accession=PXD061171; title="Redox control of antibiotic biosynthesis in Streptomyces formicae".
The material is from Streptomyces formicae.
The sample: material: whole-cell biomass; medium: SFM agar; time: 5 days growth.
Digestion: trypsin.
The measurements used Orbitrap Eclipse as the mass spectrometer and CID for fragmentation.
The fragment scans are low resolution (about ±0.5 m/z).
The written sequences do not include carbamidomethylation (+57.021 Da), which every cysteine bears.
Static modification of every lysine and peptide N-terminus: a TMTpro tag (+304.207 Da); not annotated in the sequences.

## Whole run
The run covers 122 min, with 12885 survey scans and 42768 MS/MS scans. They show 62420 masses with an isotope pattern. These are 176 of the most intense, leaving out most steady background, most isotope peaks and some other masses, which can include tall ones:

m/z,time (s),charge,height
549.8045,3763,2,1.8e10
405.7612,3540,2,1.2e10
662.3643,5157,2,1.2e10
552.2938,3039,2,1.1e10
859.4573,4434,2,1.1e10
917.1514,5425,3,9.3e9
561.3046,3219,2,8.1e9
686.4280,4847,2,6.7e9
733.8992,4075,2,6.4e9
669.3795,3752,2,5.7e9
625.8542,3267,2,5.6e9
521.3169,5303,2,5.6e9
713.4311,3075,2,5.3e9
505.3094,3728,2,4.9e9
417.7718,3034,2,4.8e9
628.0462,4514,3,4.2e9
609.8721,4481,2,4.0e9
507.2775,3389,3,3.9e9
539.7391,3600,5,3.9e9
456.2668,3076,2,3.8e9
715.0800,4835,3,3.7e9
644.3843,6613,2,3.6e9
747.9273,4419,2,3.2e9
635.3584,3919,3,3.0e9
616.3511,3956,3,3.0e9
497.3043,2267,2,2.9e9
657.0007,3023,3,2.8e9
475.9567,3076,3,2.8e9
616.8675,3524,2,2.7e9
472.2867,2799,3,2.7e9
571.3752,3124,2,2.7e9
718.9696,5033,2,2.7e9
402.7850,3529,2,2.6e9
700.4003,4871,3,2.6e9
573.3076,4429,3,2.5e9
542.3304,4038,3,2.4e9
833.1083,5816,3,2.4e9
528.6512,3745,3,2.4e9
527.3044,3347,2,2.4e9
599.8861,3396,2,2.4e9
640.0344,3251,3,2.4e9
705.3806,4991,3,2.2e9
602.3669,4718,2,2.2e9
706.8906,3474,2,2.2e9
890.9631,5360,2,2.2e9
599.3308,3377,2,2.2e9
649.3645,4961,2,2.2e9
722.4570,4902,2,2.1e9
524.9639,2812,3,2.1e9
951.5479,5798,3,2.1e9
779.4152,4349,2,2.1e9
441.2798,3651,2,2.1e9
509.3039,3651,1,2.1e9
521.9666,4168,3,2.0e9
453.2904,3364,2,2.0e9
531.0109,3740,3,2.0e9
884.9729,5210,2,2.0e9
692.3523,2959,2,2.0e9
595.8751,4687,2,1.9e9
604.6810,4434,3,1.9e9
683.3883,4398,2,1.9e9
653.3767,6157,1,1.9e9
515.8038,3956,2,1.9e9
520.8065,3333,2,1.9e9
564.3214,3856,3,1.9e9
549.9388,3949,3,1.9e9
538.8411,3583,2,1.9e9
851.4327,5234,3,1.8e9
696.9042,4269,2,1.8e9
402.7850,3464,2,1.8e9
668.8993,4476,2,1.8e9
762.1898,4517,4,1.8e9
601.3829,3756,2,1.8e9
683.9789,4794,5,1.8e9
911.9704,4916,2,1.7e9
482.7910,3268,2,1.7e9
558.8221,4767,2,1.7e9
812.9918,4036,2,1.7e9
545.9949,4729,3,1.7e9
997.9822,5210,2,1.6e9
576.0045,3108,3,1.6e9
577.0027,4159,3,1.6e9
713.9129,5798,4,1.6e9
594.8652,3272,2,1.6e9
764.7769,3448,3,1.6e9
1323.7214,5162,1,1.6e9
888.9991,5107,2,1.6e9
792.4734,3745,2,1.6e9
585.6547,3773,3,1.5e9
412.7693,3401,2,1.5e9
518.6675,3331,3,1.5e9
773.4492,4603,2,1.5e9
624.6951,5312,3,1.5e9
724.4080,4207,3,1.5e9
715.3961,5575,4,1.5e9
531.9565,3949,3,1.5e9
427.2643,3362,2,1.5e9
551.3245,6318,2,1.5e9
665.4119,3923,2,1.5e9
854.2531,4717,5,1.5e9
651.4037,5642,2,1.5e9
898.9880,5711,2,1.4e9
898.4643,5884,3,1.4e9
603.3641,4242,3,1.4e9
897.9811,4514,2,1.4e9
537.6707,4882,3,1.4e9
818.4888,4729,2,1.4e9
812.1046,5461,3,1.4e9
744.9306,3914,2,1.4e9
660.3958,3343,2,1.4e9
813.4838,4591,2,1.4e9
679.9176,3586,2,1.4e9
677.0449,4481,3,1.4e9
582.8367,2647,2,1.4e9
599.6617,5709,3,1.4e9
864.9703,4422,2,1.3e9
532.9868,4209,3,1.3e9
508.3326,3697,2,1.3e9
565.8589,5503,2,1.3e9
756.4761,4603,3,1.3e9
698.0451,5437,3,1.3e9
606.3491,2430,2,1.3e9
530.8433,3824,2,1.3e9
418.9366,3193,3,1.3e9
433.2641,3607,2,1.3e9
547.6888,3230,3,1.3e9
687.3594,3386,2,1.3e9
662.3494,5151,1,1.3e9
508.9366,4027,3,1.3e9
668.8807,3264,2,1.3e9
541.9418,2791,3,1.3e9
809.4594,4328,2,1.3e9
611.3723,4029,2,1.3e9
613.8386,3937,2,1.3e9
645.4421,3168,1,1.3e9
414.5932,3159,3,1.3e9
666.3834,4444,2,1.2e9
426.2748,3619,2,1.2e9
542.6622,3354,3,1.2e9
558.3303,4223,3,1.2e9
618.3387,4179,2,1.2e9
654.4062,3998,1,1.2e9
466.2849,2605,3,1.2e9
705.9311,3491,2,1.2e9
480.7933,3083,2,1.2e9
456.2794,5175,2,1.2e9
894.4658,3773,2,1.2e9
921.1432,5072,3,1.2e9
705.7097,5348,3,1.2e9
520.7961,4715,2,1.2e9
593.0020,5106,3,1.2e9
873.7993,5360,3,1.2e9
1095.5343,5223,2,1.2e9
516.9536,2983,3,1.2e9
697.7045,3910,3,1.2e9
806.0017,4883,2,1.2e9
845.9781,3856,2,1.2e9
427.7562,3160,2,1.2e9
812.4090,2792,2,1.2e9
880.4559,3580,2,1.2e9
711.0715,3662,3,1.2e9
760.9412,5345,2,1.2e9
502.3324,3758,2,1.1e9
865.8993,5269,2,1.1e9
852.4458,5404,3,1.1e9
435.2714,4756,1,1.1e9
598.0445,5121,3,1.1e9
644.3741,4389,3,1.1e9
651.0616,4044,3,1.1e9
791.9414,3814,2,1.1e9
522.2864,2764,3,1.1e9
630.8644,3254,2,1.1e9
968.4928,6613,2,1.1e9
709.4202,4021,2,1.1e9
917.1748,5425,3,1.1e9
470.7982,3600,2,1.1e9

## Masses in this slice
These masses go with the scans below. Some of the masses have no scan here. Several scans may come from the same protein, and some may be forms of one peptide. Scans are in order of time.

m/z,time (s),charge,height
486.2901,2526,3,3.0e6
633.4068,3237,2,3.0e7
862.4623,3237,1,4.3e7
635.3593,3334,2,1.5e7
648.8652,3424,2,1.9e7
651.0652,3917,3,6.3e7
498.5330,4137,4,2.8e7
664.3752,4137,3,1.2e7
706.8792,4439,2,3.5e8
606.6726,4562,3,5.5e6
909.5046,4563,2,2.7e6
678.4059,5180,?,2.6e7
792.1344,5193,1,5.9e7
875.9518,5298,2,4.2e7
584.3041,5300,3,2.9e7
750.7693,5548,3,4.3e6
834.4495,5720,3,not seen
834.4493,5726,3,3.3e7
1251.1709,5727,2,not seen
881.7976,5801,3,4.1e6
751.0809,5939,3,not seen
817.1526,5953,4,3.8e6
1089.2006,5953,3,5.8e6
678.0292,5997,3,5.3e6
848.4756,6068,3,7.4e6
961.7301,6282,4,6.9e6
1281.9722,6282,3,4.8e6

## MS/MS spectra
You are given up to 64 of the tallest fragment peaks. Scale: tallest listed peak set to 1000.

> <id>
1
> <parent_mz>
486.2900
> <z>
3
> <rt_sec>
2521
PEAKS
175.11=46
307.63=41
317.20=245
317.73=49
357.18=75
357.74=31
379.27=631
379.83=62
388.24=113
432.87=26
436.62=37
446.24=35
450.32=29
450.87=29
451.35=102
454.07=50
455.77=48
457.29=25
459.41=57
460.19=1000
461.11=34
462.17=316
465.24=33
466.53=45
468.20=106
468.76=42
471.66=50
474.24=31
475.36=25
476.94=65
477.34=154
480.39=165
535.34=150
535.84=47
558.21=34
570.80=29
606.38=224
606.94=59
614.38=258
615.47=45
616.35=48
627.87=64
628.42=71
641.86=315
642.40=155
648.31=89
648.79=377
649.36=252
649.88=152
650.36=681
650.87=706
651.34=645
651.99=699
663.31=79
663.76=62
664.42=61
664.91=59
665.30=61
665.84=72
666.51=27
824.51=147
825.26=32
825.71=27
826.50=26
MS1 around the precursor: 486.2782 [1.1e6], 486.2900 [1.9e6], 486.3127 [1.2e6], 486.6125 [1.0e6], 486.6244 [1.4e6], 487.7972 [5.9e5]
Rank 1: TARPLPEAAAR
Estimated probability: 0.99
Other candidates: nothing close
Source protein: Nucleopolyhedrovirus P10 family protein (KY5_1754, A0A291Q591)
Ion assignments: 175.11 [y1]; 317.20 [y3]; 388.24 [y4]; 477.34 [b2]; 480.39 [parent-H2O^3]; 535.34 [b7^2]; 606.38 [b9^2]; 614.38 [y6]; 641.86 [b10^2]; 824.51 [y8]

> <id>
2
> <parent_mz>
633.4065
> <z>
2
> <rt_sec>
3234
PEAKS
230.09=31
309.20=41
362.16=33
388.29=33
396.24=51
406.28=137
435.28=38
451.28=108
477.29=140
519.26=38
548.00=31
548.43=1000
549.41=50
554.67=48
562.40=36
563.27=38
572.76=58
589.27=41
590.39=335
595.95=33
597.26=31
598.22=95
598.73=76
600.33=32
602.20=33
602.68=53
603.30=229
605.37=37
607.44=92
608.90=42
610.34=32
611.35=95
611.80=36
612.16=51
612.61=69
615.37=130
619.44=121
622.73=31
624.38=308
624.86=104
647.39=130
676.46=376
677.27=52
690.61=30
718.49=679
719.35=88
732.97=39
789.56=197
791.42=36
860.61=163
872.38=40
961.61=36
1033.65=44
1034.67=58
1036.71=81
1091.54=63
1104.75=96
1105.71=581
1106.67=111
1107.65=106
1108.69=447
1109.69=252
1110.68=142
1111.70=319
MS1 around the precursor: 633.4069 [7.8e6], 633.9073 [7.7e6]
Rank 1: TALGAPK
Estimated probability: 0.99
Other candidates: nothing close
Source protein: Uroporphyrinogen-III synthase / response regulator (KY5_3114c, A0A291Q926)
Ion assignments: 406.28 [b1]; 451.28 [y1]; 477.29 [b2]; 548.43 [y2]; 549.41 [y2+i]; 562.40 [a3]; 590.39 [b3]; 619.44 [y3]; 624.38 [parent-H2O^2]; 647.39 [b4]; 676.46 [y4]; 677.27 [y4+i]; 718.49 [b5]; 719.35 [b5+i]; 789.56 [y5]; 860.61 [y6]

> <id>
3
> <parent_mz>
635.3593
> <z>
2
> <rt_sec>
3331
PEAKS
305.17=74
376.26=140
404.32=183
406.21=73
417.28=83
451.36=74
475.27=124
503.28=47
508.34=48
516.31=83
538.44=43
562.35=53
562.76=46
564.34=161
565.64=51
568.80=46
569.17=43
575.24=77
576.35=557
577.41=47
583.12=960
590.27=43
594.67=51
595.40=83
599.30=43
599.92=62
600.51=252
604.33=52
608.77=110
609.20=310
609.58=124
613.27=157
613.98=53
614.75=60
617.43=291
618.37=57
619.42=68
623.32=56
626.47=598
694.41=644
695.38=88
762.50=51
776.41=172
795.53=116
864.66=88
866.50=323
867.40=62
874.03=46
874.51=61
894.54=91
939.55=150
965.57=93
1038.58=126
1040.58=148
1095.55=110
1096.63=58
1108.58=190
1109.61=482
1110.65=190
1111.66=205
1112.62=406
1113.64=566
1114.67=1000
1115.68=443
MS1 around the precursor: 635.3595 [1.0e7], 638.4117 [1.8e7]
Rank 1: VGDTVYVGR
Estimated probability: 0.99
Other candidates: nothing close
Source protein: NG,NG-dimethylarginine dimethylaminohydrolase 1 (KY5_7077c, A0A291QKW8)
Ion assignments: 376.26 [a1]; 404.32 [b1]; 576.35 [b3]; 577.41 [b3+i]; 626.47 [parent-H2O^2]; 694.41 [y6]; 695.38 [y6+i]; 776.41 [b5]; 866.50 [y8]; 867.40 [y8+i]; 939.55 [b6]; 1038.58 [b7]; 1095.55 [b8]; 1096.63 [b8+i]

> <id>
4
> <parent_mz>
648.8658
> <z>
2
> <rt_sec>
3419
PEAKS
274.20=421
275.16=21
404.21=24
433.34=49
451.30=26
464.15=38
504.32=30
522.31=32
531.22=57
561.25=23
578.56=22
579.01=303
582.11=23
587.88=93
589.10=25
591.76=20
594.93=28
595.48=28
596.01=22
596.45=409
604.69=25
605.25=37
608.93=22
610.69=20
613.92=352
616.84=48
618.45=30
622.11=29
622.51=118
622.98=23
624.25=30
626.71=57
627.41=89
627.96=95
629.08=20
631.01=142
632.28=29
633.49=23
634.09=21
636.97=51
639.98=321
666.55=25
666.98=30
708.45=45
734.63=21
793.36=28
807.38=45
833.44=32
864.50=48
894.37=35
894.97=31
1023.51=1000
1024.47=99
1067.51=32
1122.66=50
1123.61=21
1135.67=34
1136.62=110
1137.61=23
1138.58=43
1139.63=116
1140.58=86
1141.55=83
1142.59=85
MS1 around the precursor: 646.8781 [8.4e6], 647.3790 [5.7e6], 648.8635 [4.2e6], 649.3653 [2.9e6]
Rank 1: QAGFVTDVR
Estimated probability: 0.99
Other candidates: nothing close
Source protein: Lipoprotein (KY5_5034c, A0A291QEL8)
Ion assignments: 274.20 [y2]; 433.34 [b1]; 504.32 [b2]; 639.98 [parent-H2O^2]; 708.45 [b4]; 793.36 [y7]; 864.50 [y8]; 1023.51 [b7]; 1024.47 [b7+i]; 1122.66 [b8]; 1123.61 [b8+i]

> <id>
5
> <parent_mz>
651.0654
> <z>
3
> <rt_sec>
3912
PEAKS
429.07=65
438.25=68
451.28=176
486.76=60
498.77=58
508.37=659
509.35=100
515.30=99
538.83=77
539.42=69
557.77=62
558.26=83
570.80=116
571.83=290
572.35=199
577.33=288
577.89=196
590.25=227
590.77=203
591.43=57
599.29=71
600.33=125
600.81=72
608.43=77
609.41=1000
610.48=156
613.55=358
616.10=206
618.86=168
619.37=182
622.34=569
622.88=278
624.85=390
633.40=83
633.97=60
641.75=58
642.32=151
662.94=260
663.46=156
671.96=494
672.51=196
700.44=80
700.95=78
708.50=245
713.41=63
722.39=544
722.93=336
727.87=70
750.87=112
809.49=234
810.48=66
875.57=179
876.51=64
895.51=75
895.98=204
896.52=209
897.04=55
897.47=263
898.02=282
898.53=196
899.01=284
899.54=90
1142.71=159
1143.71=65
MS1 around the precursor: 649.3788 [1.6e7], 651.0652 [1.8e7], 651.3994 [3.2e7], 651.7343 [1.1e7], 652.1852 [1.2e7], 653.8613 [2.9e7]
Rank 1: RAETLPGITVTGK
Estimated probability: 0.99
Other candidates: nothing close
Source protein: peptidyl-tRNA hydrolase (KY5_6215c, A0A291QIF4)
Ion assignments: 438.25 [b5^2]; 451.28 [y1]; 486.76 [b6^2]; 508.37 [y2]; 509.35 [y2+i]; 515.30 [b7^2 or b2-NH3]; 538.83 [y8^2]; 571.83 [b8^2]; 609.41 [y3]; 610.48 [y3+i]; 613.55 [b9-H2O^2]; 622.34 [b9^2]; 633.40 [a3]; 662.94 [b10-H2O^2]; 671.96 [b10^2]; 708.50 [y4]; 713.41 [b11-H2O^2]; 722.39 [b11^2]; 750.87 [b12^2]; 809.49 [y5]; 810.48 [y5+i]; 875.57 [b5]; 876.51 [b5+i]; 1142.71 [b8]; 1143.71 [b8+i]

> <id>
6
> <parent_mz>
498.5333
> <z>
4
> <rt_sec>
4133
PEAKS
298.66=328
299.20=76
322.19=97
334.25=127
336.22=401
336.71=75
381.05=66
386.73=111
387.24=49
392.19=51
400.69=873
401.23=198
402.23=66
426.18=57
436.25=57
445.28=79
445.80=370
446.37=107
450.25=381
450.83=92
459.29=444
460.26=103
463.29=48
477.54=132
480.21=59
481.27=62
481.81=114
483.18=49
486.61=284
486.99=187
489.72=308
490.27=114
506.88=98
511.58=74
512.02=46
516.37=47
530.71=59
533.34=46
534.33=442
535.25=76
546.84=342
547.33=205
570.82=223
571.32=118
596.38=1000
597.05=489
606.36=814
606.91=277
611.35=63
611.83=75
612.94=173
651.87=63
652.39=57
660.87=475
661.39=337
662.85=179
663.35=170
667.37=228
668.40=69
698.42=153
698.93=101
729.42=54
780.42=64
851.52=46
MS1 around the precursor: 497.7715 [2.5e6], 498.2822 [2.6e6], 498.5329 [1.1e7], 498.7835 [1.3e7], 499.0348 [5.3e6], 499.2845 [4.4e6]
Rank 1: TQHEVLQALAHGLNR
Estimated probability: 0.99
Other candidates: nothing close
Source protein: Uncharacterized protein (KY5_7906c, A0A291QN50)
Ion assignments: 298.66 [y5^2]; 334.25 [y6^2]; 336.22 [b3^2]; 400.69 [b4^2]; 450.25 [b5^2]; 459.29 [y4]; 460.26 [y4+i]; 486.99 [y13^3]; 490.27 [y9^2]; 506.88 [b6^2]; 516.37 [b2-H2O]; 534.33 [b2]; 535.25 [b2+i]; 546.84 [y10^2]; 570.82 [b7^2]; 596.38 [y5]; 606.36 [b8^2]; 660.87 [y12^2]; 662.85 [b9^2]; 667.37 [y6]; 668.40 [y6+i]; 698.42 [b10^2]; 729.42 [y13^2]; 780.42 [y7]; 851.52 [y8]

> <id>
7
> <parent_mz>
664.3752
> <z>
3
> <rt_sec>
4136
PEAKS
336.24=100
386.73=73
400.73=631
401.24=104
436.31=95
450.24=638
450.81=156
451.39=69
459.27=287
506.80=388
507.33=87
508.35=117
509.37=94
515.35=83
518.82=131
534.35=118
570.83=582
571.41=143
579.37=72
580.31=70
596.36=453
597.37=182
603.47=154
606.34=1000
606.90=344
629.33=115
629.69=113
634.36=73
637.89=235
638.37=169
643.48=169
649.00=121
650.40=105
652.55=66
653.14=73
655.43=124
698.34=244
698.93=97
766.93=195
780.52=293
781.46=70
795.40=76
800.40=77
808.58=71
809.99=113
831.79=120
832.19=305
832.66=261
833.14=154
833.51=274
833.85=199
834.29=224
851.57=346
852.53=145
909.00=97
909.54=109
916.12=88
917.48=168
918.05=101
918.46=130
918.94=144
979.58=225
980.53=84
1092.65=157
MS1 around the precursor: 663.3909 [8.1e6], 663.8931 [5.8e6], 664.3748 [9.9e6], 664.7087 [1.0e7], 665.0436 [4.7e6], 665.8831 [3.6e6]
Same neutral mass as scan 6, in a different charge state and at about the same time. Recurring here: that scan's b6^2, b7^2, b8^2, b10^2, y4, y5, y7 and y8.
Rank 1: TQHEVLQALAHGLNR
Estimated probability: 0.99
Other candidates: nothing close
Source protein: Uncharacterized protein (KY5_7906c, A0A291QN50)
Ion assignments: 336.24 [b3^2]; 400.73 [b4^2]; 450.24 [b5^2]; 459.27 [y4]; 506.80 [b6^2]; 534.35 [b2]; 570.83 [b7^2]; 579.37 [y5-NH3]; 596.36 [y5]; 597.37 [y5+i]; 606.34 [b8^2]; 643.48 [a3]; 650.40 [y6-NH3]; 698.34 [b10^2]; 766.93 [b11^2]; 780.52 [y7]; 781.46 [y7+i]; 795.40 [b12^2]; 800.40 [b4]; 851.57 [y8]; 852.53 [y8+i]; 909.00 [b14^2]; 979.58 [y9]; 980.53 [y9+i]; 1092.65 [y10]

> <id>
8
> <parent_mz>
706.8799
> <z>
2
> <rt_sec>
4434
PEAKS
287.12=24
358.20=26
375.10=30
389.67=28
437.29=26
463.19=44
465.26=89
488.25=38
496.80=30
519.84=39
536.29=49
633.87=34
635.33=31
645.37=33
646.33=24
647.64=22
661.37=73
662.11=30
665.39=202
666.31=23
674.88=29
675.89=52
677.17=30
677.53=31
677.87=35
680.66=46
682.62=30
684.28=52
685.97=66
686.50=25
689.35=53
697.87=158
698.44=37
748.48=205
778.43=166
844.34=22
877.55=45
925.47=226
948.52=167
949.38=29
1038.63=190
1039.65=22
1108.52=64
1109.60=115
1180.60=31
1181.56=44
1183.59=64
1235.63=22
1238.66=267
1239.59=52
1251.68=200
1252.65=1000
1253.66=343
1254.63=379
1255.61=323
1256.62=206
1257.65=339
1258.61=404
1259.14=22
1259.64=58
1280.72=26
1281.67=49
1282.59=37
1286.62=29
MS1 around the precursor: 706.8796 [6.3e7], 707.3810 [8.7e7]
Rank 1: CAELFLAER
Estimated probability: 0.99
Other candidates: nothing close
Source protein: Trehalose synthase (KY5_0700, A0A291Q2I5)
Ion assignments: 287.12 [y2-NH3]; 358.20 [y3-NH3]; 437.29 [a1]; 465.26 [b1]; 488.25 [y4]; 536.29 [b2]; 635.33 [y5]; 665.39 [b3]; 666.31 [b3+i]; 697.87 [parent-H2O^2]; 748.48 [y6]; 778.43 [b4]; 877.55 [y7]; 925.47 [b5]; 948.52 [y8]; 949.38 [y8+i]; 1038.63 [b6]; 1039.65 [b6+i]; 1109.60 [b7]; 1238.66 [b8]; 1239.59 [b8+i]

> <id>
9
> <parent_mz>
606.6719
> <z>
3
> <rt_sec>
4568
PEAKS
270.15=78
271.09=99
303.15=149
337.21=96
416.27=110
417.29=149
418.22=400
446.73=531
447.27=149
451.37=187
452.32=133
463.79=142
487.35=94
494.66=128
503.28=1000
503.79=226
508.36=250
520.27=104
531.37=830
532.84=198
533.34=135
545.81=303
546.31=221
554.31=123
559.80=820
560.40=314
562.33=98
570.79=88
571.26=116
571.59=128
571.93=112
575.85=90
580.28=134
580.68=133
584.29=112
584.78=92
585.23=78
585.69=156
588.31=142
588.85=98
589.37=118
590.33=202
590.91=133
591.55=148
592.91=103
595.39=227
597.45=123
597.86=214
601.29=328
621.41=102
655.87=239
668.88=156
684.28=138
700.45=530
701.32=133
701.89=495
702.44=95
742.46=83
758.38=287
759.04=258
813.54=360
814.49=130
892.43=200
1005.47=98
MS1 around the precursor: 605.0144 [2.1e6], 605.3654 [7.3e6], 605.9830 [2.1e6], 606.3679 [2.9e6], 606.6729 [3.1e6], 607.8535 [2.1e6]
Rank 1: DTEGNALLVNALQR
Estimated probability: 0.99
Other candidates: nothing close
Source protein: Trehalose synthase (KY5_0700, A0A291Q2I5)
Ion assignments: 303.15 [y2]; 416.27 [y3]; 463.79 [y8^2]; 487.35 [y4]; 503.28 [b7^2]; 559.80 [b8^2]; 584.78 [y11^2]; 601.29 [y5]; 700.45 [y6]; 701.32 [y6+i]; 701.89 [b11^2]; 758.38 [b12^2]; 813.54 [y7]; 814.49 [y7+i]; 892.43 [b6]; 1005.47 [b7]

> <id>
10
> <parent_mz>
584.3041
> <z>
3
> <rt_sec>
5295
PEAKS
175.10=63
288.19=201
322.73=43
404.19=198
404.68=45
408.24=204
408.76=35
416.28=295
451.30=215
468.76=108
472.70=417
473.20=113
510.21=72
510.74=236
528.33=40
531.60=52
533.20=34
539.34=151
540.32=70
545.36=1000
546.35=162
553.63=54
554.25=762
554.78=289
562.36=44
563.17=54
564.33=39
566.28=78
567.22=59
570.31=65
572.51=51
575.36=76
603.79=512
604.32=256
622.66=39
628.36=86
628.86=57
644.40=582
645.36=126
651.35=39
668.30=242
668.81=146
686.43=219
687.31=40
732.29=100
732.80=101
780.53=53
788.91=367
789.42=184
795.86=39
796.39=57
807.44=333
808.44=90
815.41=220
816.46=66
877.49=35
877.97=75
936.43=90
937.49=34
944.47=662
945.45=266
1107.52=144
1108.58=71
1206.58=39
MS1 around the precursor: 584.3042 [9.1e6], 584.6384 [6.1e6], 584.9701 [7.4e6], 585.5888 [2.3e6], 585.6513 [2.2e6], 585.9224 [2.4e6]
Rank 1: AYFEEYVEQLR
Estimated probability: 0.99
Other candidates: nothing close
Source protein: D-alanyl-D-alanine dipeptidase (KY5_7836, A0A291QMY6)
Ion assignments: 175.10 [y1]; 288.19 [y2]; 322.73 [y5^2]; 404.19 [y6^2]; 408.24 [b4^2]; 416.28 [y3]; 468.76 [y7^2]; 472.70 [b5^2]; 528.33 [y4-NH3]; 533.20 [y8^2]; 539.34 [b2]; 540.32 [b2+i]; 545.36 [y4]; 546.35 [y4+i]; 554.25 [b6^2]; 603.79 [b7^2]; 644.40 [y5]; 645.36 [y5+i]; 668.81 [b8^2]; 686.43 [b3]; 687.31 [b3+i]; 732.80 [b9^2]; 788.91 [b10^2]; 807.44 [y6]; 808.44 [y6+i]; 815.41 [b4]; 816.46 [b4+i]; 936.43 [y7]; 937.49 [y7+i]; 944.47 [b5]; 945.45 [b5+i]; 1107.52 [b6]; 1108.58 [b6+i]; 1206.58 [b7]

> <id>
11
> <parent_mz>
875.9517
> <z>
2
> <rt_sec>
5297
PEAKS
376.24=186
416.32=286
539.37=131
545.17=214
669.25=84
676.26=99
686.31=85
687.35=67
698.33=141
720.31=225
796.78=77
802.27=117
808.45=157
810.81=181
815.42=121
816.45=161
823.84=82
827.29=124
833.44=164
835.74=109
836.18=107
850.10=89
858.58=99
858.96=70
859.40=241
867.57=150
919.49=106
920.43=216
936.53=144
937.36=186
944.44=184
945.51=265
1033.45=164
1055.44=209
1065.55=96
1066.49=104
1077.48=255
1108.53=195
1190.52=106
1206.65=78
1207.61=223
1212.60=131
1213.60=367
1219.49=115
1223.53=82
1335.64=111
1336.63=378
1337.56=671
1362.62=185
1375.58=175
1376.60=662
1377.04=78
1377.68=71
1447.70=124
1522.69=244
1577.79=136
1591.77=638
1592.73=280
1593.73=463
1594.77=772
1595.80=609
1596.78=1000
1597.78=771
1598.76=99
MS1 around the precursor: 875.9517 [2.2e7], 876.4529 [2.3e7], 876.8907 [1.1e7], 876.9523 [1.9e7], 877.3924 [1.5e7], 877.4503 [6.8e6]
The same neutral mass as scan 10, at another charge and at about the same time. The peaks in common include scan 10's b2, b3, b4, b5, b7, y3, y4 and y7.
Rank 1: AYFEEYVEQLR
Estimated probability: 0.90
Other candidates: nothing close
Source protein: D-alanyl-D-alanine dipeptidase (KY5_7836, A0A291QMY6)
Ion assignments: 376.24 [b1]; 416.32 [y3]; 539.37 [b2]; 545.17 [y4]; 686.31 [b3]; 815.42 [b4]; 919.49 [y7-NH3]; 936.53 [y7]; 944.44 [b5]; 1065.55 [y8]; 1206.65 [b7]; 1212.60 [y9]; 1335.64 [b8]; 1375.58 [y10]

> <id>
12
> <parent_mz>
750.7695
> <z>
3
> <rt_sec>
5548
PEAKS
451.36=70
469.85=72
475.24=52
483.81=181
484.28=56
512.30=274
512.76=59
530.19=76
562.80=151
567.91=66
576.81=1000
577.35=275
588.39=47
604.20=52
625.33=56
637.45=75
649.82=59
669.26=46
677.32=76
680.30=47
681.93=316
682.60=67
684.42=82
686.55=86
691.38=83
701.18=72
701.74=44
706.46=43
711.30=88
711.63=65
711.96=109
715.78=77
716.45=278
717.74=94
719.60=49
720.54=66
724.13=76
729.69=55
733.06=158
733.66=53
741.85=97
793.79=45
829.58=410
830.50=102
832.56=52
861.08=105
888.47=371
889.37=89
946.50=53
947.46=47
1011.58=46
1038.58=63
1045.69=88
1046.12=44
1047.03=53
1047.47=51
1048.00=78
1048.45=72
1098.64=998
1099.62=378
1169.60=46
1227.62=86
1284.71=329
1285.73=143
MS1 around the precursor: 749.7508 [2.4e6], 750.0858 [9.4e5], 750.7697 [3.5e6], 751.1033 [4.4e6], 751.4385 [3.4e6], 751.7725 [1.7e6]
Rank 1: VALQLHGEPLPGFVEALR
Estimated probability: 0.99
Other candidates: nothing close
Source protein: Uroporphyrinogen-III synthase / response regulator (KY5_3114c, A0A291Q926)
Ion assignments: 475.24 [b2]; 483.81 [b6^2]; 512.30 [b7^2 or y14^3]; 576.81 [b8^2]; 588.39 [b3]; 625.33 [b9^2]; 681.93 [b10^2]; 711.30 [y13^2]; 716.45 [b4]; 829.58 [b5]; 830.50 [b5+i]; 888.47 [y8]; 889.37 [y8+i]; 946.50 [b15^2]; 1038.58 [b17^2]; 1098.64 [y10]; 1099.62 [y10+i]; 1227.62 [y11]; 1284.71 [y12]; 1285.73 [y12+i]

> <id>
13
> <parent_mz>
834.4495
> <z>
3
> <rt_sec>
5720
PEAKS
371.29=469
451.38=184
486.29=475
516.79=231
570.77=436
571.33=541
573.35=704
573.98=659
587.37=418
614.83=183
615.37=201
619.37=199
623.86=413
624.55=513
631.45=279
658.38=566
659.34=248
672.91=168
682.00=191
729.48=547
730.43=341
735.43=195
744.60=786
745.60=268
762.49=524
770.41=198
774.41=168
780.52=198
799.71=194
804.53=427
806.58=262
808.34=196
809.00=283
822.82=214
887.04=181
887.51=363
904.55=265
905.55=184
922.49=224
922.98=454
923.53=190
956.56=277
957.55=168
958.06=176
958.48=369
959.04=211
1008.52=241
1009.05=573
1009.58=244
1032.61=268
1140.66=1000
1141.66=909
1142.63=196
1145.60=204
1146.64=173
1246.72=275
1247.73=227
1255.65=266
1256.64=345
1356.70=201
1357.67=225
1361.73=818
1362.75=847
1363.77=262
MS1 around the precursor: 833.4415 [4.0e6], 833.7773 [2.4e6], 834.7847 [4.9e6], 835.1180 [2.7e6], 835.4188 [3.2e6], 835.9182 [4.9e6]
Rank 1: VNLLCQLTDPSGGLAATDPVR
Estimated probability: 0.99
Other candidates: nothing close
Source protein: Succinate dehydrogenase flavoprotein subunit (KY5_5206c, A0A291QFH3)
Ion assignments: 371.29 [y3]; 486.29 [y4]; 570.77 [y12^2]; 587.37 [y5]; 619.37 [y13-H2O^2]; 631.45 [b3]; 658.38 [y6]; 659.34 [y6+i]; 729.48 [y7]; 735.43 [y15^2]; 744.60 [b4]; 745.60 [b4+i]; 799.71 [y16^2]; 887.04 [b14^2]; 904.55 [b5]; 905.55 [b5+i]; 922.98 [b15^2]; 956.56 [y10]; 957.55 [y10+i]; 958.48 [b16^2]; 1008.52 [b17^2]; 1032.61 [b6]; 1140.66 [y12]; 1141.66 [y12+i]; 1145.60 [b7]; 1146.64 [b7+i]; 1246.72 [b8]; 1247.73 [b8+i]; 1255.65 [y13]; 1356.70 [y14]; 1361.73 [b9]; 1362.75 [b9+i]

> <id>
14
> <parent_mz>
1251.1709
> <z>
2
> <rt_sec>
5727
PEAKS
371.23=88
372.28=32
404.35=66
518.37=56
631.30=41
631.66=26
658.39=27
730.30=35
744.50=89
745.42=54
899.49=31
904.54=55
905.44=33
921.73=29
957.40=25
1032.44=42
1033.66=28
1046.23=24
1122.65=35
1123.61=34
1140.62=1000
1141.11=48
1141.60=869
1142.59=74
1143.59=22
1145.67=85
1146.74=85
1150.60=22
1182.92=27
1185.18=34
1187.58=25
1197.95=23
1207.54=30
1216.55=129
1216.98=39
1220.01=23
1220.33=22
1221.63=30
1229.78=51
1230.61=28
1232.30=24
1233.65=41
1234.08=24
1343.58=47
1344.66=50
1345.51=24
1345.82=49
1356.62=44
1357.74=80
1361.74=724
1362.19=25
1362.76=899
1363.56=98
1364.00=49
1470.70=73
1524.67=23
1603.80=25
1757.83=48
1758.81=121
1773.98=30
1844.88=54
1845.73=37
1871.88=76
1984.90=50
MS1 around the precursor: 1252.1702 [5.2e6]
Same neutral mass as scan 13, at another charge and at about the same time. Shared peaks include scan 13's b4, b5, b7, b9, y3, y6, y12 and y14.
Rank 1: VNLLCQLTDPSGGLAATDPVR
Estimated probability: 0.99
Other candidates: nothing close
Source protein: Succinate dehydrogenase flavoprotein subunit (KY5_5206c, A0A291QFH3)
Ion assignments: 371.23 [y3]; 372.28 [y3+i]; 404.35 [b1]; 518.37 [b2]; 631.30 [b3]; 658.39 [y6]; 744.50 [b4]; 745.42 [b4+i]; 899.49 [y9]; 904.54 [b5]; 905.44 [b5+i]; 1122.65 [y12-H2O]; 1140.62 [y12]; 1145.67 [b7]; 1229.78 [b8-NH3]; 1230.61 [b8-NH3+i]; 1344.66 [b9-NH3]; 1345.51 [b9-NH3+i]; 1356.62 [y14]; 1361.74 [b9]; 1757.83 [y17]

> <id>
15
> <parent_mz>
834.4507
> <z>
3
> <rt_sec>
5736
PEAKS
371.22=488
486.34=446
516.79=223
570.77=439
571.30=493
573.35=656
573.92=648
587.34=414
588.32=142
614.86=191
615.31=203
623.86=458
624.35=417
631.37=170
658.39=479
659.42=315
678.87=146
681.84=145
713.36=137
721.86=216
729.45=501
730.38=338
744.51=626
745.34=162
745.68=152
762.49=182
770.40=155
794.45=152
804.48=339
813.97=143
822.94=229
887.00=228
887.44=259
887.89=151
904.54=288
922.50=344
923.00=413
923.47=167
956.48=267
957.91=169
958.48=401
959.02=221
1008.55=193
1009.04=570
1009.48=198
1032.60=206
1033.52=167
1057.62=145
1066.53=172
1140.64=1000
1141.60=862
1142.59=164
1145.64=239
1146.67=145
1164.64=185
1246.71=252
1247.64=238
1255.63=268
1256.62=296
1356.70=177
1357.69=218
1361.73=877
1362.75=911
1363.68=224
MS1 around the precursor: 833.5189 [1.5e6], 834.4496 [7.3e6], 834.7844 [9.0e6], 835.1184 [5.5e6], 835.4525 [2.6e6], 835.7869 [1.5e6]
Same neutral mass as scan 14, at another charge and at about the same time. Recurring here: scan 14's b4, b5, b7, b9, y3, y6, y12 and y14.
Rank 1: VNLLCQLTDPSGGLAATDPVR
Estimated probability: 0.99
Other candidates: nothing close
Source protein: Succinate dehydrogenase flavoprotein subunit (KY5_5206c, A0A291QFH3)
Ion assignments: 371.22 [y3]; 486.34 [y4]; 571.30 [y12^2]; 587.34 [y5]; 588.32 [y5+i]; 631.37 [b3]; 658.39 [y6]; 678.87 [y14^2]; 729.45 [y7]; 744.51 [b4]; 745.34 [b4+i]; 887.00 [b14^2]; 904.54 [b5]; 922.50 [b15^2]; 956.48 [y10]; 958.48 [b16^2]; 1009.04 [b17^2]; 1032.60 [b6]; 1033.52 [b6+i]; 1066.53 [b18^2]; 1140.64 [y12]; 1141.60 [y12+i]; 1145.64 [b7]; 1146.67 [b7+i]; 1246.71 [b8]; 1247.64 [b8+i]; 1255.63 [y13]; 1356.70 [y14]; 1361.73 [b9]; 1362.75 [b9+i]

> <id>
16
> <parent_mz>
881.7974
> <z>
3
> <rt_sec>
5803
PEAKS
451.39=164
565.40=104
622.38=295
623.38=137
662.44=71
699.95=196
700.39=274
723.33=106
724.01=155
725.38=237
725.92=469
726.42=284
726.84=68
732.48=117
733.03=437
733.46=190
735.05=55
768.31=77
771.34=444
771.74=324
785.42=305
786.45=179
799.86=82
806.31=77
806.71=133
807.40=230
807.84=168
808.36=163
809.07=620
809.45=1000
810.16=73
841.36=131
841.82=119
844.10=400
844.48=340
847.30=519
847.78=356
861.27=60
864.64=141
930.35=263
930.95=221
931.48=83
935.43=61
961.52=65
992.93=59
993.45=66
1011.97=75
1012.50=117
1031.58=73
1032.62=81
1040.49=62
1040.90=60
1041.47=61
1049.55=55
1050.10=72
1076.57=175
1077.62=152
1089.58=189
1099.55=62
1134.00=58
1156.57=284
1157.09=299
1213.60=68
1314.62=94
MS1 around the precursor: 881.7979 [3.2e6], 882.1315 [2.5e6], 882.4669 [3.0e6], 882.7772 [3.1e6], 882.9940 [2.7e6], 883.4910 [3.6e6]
Rank 1: WVEELGGM[Oxidation]NLYFVYGNK
Estimated probability: 0.85
Other candidates: nothing close
Source protein: Branched-chain-amino-acid aminotransferase (KY5_5691, A0A291QG77)
Ion assignments: 451.39 [y1]; 565.40 [y2]; 622.38 [y3]; 623.38 [y3+i]; 725.38 [b10^2]; 785.42 [y4]; 786.45 [y4+i]; 807.40 [b11^2]; 841.82 [y12^2]; 930.35 [b13^2]; 961.52 [b5]; 1031.58 [y6]

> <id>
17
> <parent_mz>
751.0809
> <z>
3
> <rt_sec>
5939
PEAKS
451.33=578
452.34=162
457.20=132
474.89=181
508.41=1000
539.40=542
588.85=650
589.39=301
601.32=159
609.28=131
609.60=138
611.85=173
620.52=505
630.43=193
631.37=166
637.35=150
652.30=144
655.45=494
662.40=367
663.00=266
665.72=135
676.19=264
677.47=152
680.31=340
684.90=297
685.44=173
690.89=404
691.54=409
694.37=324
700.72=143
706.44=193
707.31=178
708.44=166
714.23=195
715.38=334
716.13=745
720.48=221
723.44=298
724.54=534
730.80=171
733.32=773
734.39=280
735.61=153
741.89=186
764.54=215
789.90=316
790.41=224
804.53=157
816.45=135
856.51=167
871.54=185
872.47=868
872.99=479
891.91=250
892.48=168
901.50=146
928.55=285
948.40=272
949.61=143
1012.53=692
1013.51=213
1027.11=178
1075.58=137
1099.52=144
Rank 1: M[Oxidation]LGLAAAEVFGFDTGK
Estimated probability: 0.99
Other candidates: nothing close
Source protein: Amidohydrolase-related domain-containing protein (KY5_1740c, A0A291Q5E8)
Ion assignments: 451.33 [y1]; 508.41 [y2]; 539.40 [b8^2]; 588.85 [b9^2]; 609.28 [y3]; 652.30 [y9^2]; 662.40 [b10^2]; 690.89 [b11^2]; 706.44 [y4-H2O]; 723.44 [y11^2]; 724.54 [y4]; 764.54 [b12^2]; 871.54 [y5]; 872.47 [b14^2]; 928.55 [y6]; 1075.58 [y7]

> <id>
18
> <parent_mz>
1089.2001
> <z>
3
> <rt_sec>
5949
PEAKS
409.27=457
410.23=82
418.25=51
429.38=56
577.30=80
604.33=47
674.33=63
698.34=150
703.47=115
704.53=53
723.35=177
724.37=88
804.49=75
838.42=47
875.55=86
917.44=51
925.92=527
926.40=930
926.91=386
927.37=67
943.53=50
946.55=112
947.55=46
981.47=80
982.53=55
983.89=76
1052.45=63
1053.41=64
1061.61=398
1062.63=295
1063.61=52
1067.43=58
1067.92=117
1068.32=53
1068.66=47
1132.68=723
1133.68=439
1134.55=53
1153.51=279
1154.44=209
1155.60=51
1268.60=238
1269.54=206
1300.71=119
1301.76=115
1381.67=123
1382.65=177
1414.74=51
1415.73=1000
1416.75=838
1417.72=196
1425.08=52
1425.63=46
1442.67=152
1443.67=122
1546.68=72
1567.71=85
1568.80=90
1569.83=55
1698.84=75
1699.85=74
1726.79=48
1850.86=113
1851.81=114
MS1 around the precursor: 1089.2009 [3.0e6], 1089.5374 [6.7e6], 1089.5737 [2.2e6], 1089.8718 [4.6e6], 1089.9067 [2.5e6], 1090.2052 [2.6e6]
Rank 1: LWVTAADAPADPGEWLDAPFDQADPHR
Estimated probability: 0.99
Other candidates: nothing close
Source protein: Uncharacterized protein (KY5_1505c, A0A291Q4U5)
Ion assignments: 409.27 [y3]; 410.23 [y3+i]; 418.25 [b1]; 604.33 [b2]; 703.47 [b3]; 704.53 [b3+i]; 723.35 [y6]; 724.37 [y6+i]; 804.49 [b4]; 838.42 [y7]; 875.55 [b5]; 926.40 [y16^2]; 946.55 [b6]; 947.55 [b6+i]; 1061.61 [b7]; 1062.63 [b7+i]; 1067.92 [y19^2]; 1132.68 [b8]; 1133.68 [b8+i]; 1153.51 [y10]; 1154.44 [y10+i]; 1268.60 [y11]; 1269.54 [y11+i]; 1300.71 [b10]; 1301.76 [b10+i]; 1381.67 [y12]; 1415.73 [b11]; 1416.75 [b11+i]; 1567.71 [y13]; 1568.80 [y13+i]; 1698.84 [b14]; 1699.85 [b14+i]; 1850.86 [y16]; 1851.81 [y16+i]

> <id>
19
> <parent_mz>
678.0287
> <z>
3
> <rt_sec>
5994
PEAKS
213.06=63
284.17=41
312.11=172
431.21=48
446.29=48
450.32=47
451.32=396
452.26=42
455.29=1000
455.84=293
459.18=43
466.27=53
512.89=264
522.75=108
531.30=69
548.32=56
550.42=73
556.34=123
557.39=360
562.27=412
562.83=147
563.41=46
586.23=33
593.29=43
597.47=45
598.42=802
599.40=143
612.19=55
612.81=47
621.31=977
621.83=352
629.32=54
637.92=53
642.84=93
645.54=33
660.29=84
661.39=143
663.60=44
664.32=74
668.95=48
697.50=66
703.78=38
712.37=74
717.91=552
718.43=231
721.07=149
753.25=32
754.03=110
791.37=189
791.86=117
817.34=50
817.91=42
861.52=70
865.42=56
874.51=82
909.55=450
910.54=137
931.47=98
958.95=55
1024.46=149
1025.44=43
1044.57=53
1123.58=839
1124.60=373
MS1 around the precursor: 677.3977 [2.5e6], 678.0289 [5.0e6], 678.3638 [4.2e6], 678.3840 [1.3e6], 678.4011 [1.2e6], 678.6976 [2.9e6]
Rank 1: FM[Oxidation]FDYVPDVFK
Estimated probability: 0.99
Other candidates: nothing close
Source protein: Succinate dehydrogenase flavoprotein subunit (KY5_5206c, A0A291QFH3)
Ion assignments: 446.29 [y5-H2O^2]; 451.32 [y1]; 455.29 [y5^2]; 512.89 [b5^2]; 562.27 [b6^2]; 598.42 [y2]; 697.50 [y3]; 718.43 [a3]; 791.86 [b10^2]; 861.52 [b4]; 909.55 [y5]; 910.54 [y5+i]; 1024.46 [b5]; 1025.44 [b5+i]; 1123.58 [b6]; 1124.60 [b6+i]

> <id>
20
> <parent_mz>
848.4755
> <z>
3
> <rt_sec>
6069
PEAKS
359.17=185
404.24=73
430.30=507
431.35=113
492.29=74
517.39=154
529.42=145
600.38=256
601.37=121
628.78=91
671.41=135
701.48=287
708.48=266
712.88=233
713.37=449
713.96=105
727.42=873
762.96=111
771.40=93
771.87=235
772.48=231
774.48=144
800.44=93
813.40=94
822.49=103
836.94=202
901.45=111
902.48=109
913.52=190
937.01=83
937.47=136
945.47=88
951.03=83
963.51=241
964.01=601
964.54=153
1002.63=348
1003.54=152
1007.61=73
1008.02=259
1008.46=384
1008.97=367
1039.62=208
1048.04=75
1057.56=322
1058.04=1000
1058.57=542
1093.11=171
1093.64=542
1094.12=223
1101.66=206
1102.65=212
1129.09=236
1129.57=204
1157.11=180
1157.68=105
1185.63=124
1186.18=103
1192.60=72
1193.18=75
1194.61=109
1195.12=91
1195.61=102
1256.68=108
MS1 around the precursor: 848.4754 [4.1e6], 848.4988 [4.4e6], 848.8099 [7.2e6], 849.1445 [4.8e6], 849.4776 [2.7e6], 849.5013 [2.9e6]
Rank 1: VLPLGGAADGTWVTETAAVAALR
Estimated probability: 0.99
Other candidates: nothing close
Source protein: Nucleopolyhedrovirus P10 family protein (KY5_1754, A0A291Q591)
Ion assignments: 359.17 [y3]; 404.24 [b1]; 430.30 [y4]; 431.35 [y4+i]; 492.29 [b8^2]; 517.39 [b2]; 529.42 [y5]; 600.38 [y6]; 601.37 [y6+i]; 628.78 [b11^2]; 671.41 [y7]; 712.88 [b12-H2O^2]; 727.42 [b4]; 771.40 [b13^2]; 772.48 [y8]; 901.45 [y9]; 937.47 [b16^2]; 963.51 [b17-H2O^2]; 1002.63 [y10]; 1003.54 [y10+i]; 1008.46 [b18^2]; 1058.04 [b19^2]; 1093.11 [b20^2]; 1101.66 [y11]; 1129.09 [b21^2]; 1185.63 [b22^2]; 1256.68 [b11]

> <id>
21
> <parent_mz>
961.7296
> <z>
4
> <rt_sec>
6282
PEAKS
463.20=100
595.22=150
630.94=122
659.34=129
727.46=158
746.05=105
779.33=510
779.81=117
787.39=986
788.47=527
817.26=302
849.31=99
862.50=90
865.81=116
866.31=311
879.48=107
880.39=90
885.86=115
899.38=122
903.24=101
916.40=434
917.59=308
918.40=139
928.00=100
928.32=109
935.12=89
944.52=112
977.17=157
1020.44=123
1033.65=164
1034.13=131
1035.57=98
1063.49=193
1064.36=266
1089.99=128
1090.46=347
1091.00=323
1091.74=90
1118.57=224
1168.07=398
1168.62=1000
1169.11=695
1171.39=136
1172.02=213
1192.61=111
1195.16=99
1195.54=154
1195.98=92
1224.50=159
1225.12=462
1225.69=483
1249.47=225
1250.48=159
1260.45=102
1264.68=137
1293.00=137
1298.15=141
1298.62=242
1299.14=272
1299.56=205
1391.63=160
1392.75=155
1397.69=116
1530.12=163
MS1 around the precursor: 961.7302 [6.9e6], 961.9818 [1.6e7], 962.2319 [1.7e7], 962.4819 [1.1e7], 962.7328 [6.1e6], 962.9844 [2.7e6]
Rank 1: VADLDAEGGGAGPADTVHGALGVLFGEFEPDEIASR
Estimated probability: 0.90
Other candidates: nothing close
Source protein: Uncharacterized protein (KY5_1505c, A0A291Q4U5)
Ion assignments: 787.39 [y7]; 788.47 [y7+i]; 885.86 [y26^3]; 916.40 [y8]; 917.59 [y8+i]; 1033.65 [b20^2]; 1063.49 [y9]; 1090.46 [b21^2]; 1118.57 [b22^2]; 1168.07 [b23^2]; 1192.61 [y10]; 1225.12 [b24^2]; 1249.47 [y11]; 1250.48 [y11+i]; 1260.45 [b11]; 1293.00 [y25^2]; 1298.62 [b25^2]; 1391.63 [b27^2]

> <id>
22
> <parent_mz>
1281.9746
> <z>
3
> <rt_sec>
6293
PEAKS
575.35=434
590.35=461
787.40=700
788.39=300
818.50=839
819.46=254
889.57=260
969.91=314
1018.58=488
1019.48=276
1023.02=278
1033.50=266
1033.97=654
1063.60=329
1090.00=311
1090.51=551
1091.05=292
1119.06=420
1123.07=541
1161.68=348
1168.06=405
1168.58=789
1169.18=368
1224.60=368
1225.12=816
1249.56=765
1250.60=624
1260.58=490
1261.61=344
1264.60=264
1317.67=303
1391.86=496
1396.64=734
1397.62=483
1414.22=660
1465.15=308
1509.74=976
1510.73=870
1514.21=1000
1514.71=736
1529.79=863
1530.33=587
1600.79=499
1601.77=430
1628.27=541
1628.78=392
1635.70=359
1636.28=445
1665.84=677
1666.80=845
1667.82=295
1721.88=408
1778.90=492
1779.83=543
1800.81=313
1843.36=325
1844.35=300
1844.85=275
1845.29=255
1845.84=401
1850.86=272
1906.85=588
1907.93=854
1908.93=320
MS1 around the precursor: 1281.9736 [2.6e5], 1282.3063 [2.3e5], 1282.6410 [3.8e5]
The same neutral mass as scan 21, at another charge and at about the same time. The peaks in common include scan 21's b11, b20^2, b21^2, b22^2, b24^2, y7, y9 and y11.
Rank 1: VADLDAEGGGAGPADTVHGALGVLFGEFEPDEIASR
Estimated probability: 0.99
Other candidates: nothing close
Source protein: Uncharacterized protein (KY5_1505c, A0A291Q4U5)
Ion assignments: 575.35 [y5]; 590.35 [b3]; 787.40 [y7]; 788.39 [y7+i]; 818.50 [b5]; 819.46 [b5+i]; 889.57 [b6]; 969.91 [b18^2]; 1018.58 [b7]; 1019.48 [b7+i]; 1033.97 [b20^2]; 1063.60 [y9]; 1090.51 [b21^2]; 1119.06 [b22^2]; 1123.07 [y21^2]; 1168.58 [b23^2]; 1225.12 [b24^2]; 1249.56 [y11]; 1250.60 [y11+i]; 1260.58 [b11]; 1261.61 [b11+i]; 1264.60 [y24^2]; 1317.67 [b12]; 1396.64 [y12]; 1397.62 [y12+i]; 1465.15 [b28^2]; 1509.74 [y13]; 1510.73 [y13+i]; 1514.21 [y31^2]; 1600.79 [b15]; 1601.77 [b15+i]; 1628.27 [y33^2]; 1635.70 [b31^2]; 1665.84 [y15]; 1666.80 [y15+i]; 1778.90 [y16]; 1779.83 [y16+i]; 1800.81 [b17]; 1906.85 [y18]; 1907.93 [y18+i]

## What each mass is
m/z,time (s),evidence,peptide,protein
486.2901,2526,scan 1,TARPLPEAAAR,Nucleopolyhedrovirus P10 family protein (A0A291Q591)
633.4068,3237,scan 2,TALGAPK,Uroporphyrinogen-III synthase / response regulator (A0A291Q926)
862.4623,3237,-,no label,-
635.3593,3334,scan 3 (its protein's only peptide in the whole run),VGDTVYVGR,"NG,NG-dimethylarginine dimethylaminohydrolase 1 (A0A291QKW8) (rests on one peptide)"
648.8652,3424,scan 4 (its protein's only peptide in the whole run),QAGFVTDVR,Lipoprotein (A0A291QEL8) (rests on one peptide)
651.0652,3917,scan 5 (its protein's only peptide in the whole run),RAETLPGITVTGK,peptidyl-tRNA hydrolase (A0A291QIF4) (rests on one peptide)
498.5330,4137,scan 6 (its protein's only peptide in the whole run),TQHEVLQALAHGLNR,Uncharacterized protein (A0A291QN50) (rests on one peptide)
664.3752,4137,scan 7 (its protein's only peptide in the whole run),TQHEVLQALAHGLNR,Uncharacterized protein (A0A291QN50) (rests on one peptide)
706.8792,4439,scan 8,CAELFLAER,Trehalose synthase (A0A291Q2I5)
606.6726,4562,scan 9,DTEGNALLVNALQR,Trehalose synthase (A0A291Q2I5)
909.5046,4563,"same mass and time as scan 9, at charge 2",DTEGNALLVNALQR,Trehalose synthase (A0A291Q2I5)
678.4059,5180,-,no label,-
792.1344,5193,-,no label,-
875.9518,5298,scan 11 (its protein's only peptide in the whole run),AYFEEYVEQLR,D-alanyl-D-alanine dipeptidase (A0A291QMY6) (rests on one peptide)
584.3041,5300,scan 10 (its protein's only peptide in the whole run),AYFEEYVEQLR,D-alanyl-D-alanine dipeptidase (A0A291QMY6) (rests on one peptide)
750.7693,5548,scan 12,VALQLHGEPLPGFVEALR,Uroporphyrinogen-III synthase / response regulator (A0A291Q926)
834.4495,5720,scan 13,VNLLCQLTDPSGGLAATDPVR,Succinate dehydrogenase flavoprotein subunit (A0A291QFH3)
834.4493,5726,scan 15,VNLLCQLTDPSGGLAATDPVR,Succinate dehydrogenase flavoprotein subunit (A0A291QFH3)
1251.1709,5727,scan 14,VNLLCQLTDPSGGLAATDPVR,Succinate dehydrogenase flavoprotein subunit (A0A291QFH3)
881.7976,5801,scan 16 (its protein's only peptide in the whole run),WVEELGGM[Oxidation]NLYFVYGNK,Branched-chain-amino-acid aminotransferase (A0A291QG77) (rests on one peptide)
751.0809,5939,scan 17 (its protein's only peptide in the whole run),M[Oxidation]LGLAAAEVFGFDTGK,Amidohydrolase-related domain-containing protein (A0A291Q5E8) (rests on one peptide)
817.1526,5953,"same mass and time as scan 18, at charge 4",LWVTAADAPADPGEWLDAPFDQADPHR,Uncharacterized protein (A0A291Q4U5)
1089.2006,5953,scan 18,LWVTAADAPADPGEWLDAPFDQADPHR,Uncharacterized protein (A0A291Q4U5)
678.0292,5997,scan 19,FM[Oxidation]FDYVPDVFK,Succinate dehydrogenase flavoprotein subunit (A0A291QFH3)
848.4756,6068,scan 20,VLPLGGAADGTWVTETAAVAALR,Nucleopolyhedrovirus P10 family protein (A0A291Q591)
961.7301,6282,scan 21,VADLDAEGGGAGPADTVHGALGVLFGEFEPDEIASR,Uncharacterized protein (A0A291Q4U5)
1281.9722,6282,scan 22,VADLDAEGGGAGPADTVHGALGVLFGEFEPDEIASR,Uncharacterized protein (A0A291Q4U5)

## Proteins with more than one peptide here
- Scans 1 and 20: 2 peptides of Nucleopolyhedrovirus P10 family protein (KY5_1754, A0A291Q591). These scans cover residues 19-41 and 92-102 of its 240 residues.
- Scans 2 and 12: 2 peptides of Uroporphyrinogen-III synthase / response regulator (KY5_3114c, A0A291Q926). These scans cover residues 153-170 and 356-362 of its 386 residues.
- Scans 8 and 9: 2 peptides of Trehalose synthase (KY5_0700, A0A291Q2I5). These scans cover residues 329-342 and 425-433 of its 447 residues.
- Scans 13, 14, 15 and 19: 2 peptides of Succinate dehydrogenase flavoprotein subunit (KY5_5206c, A0A291QFH3). These scans cover residues 288-298 and 590-610 of its 647 residues.
- Scans 18, 21 and 22: 2 peptides of Uncharacterized protein (KY5_1505c, A0A291Q4U5). These scans cover residues 113-148 and 161-187 of its 252 residues.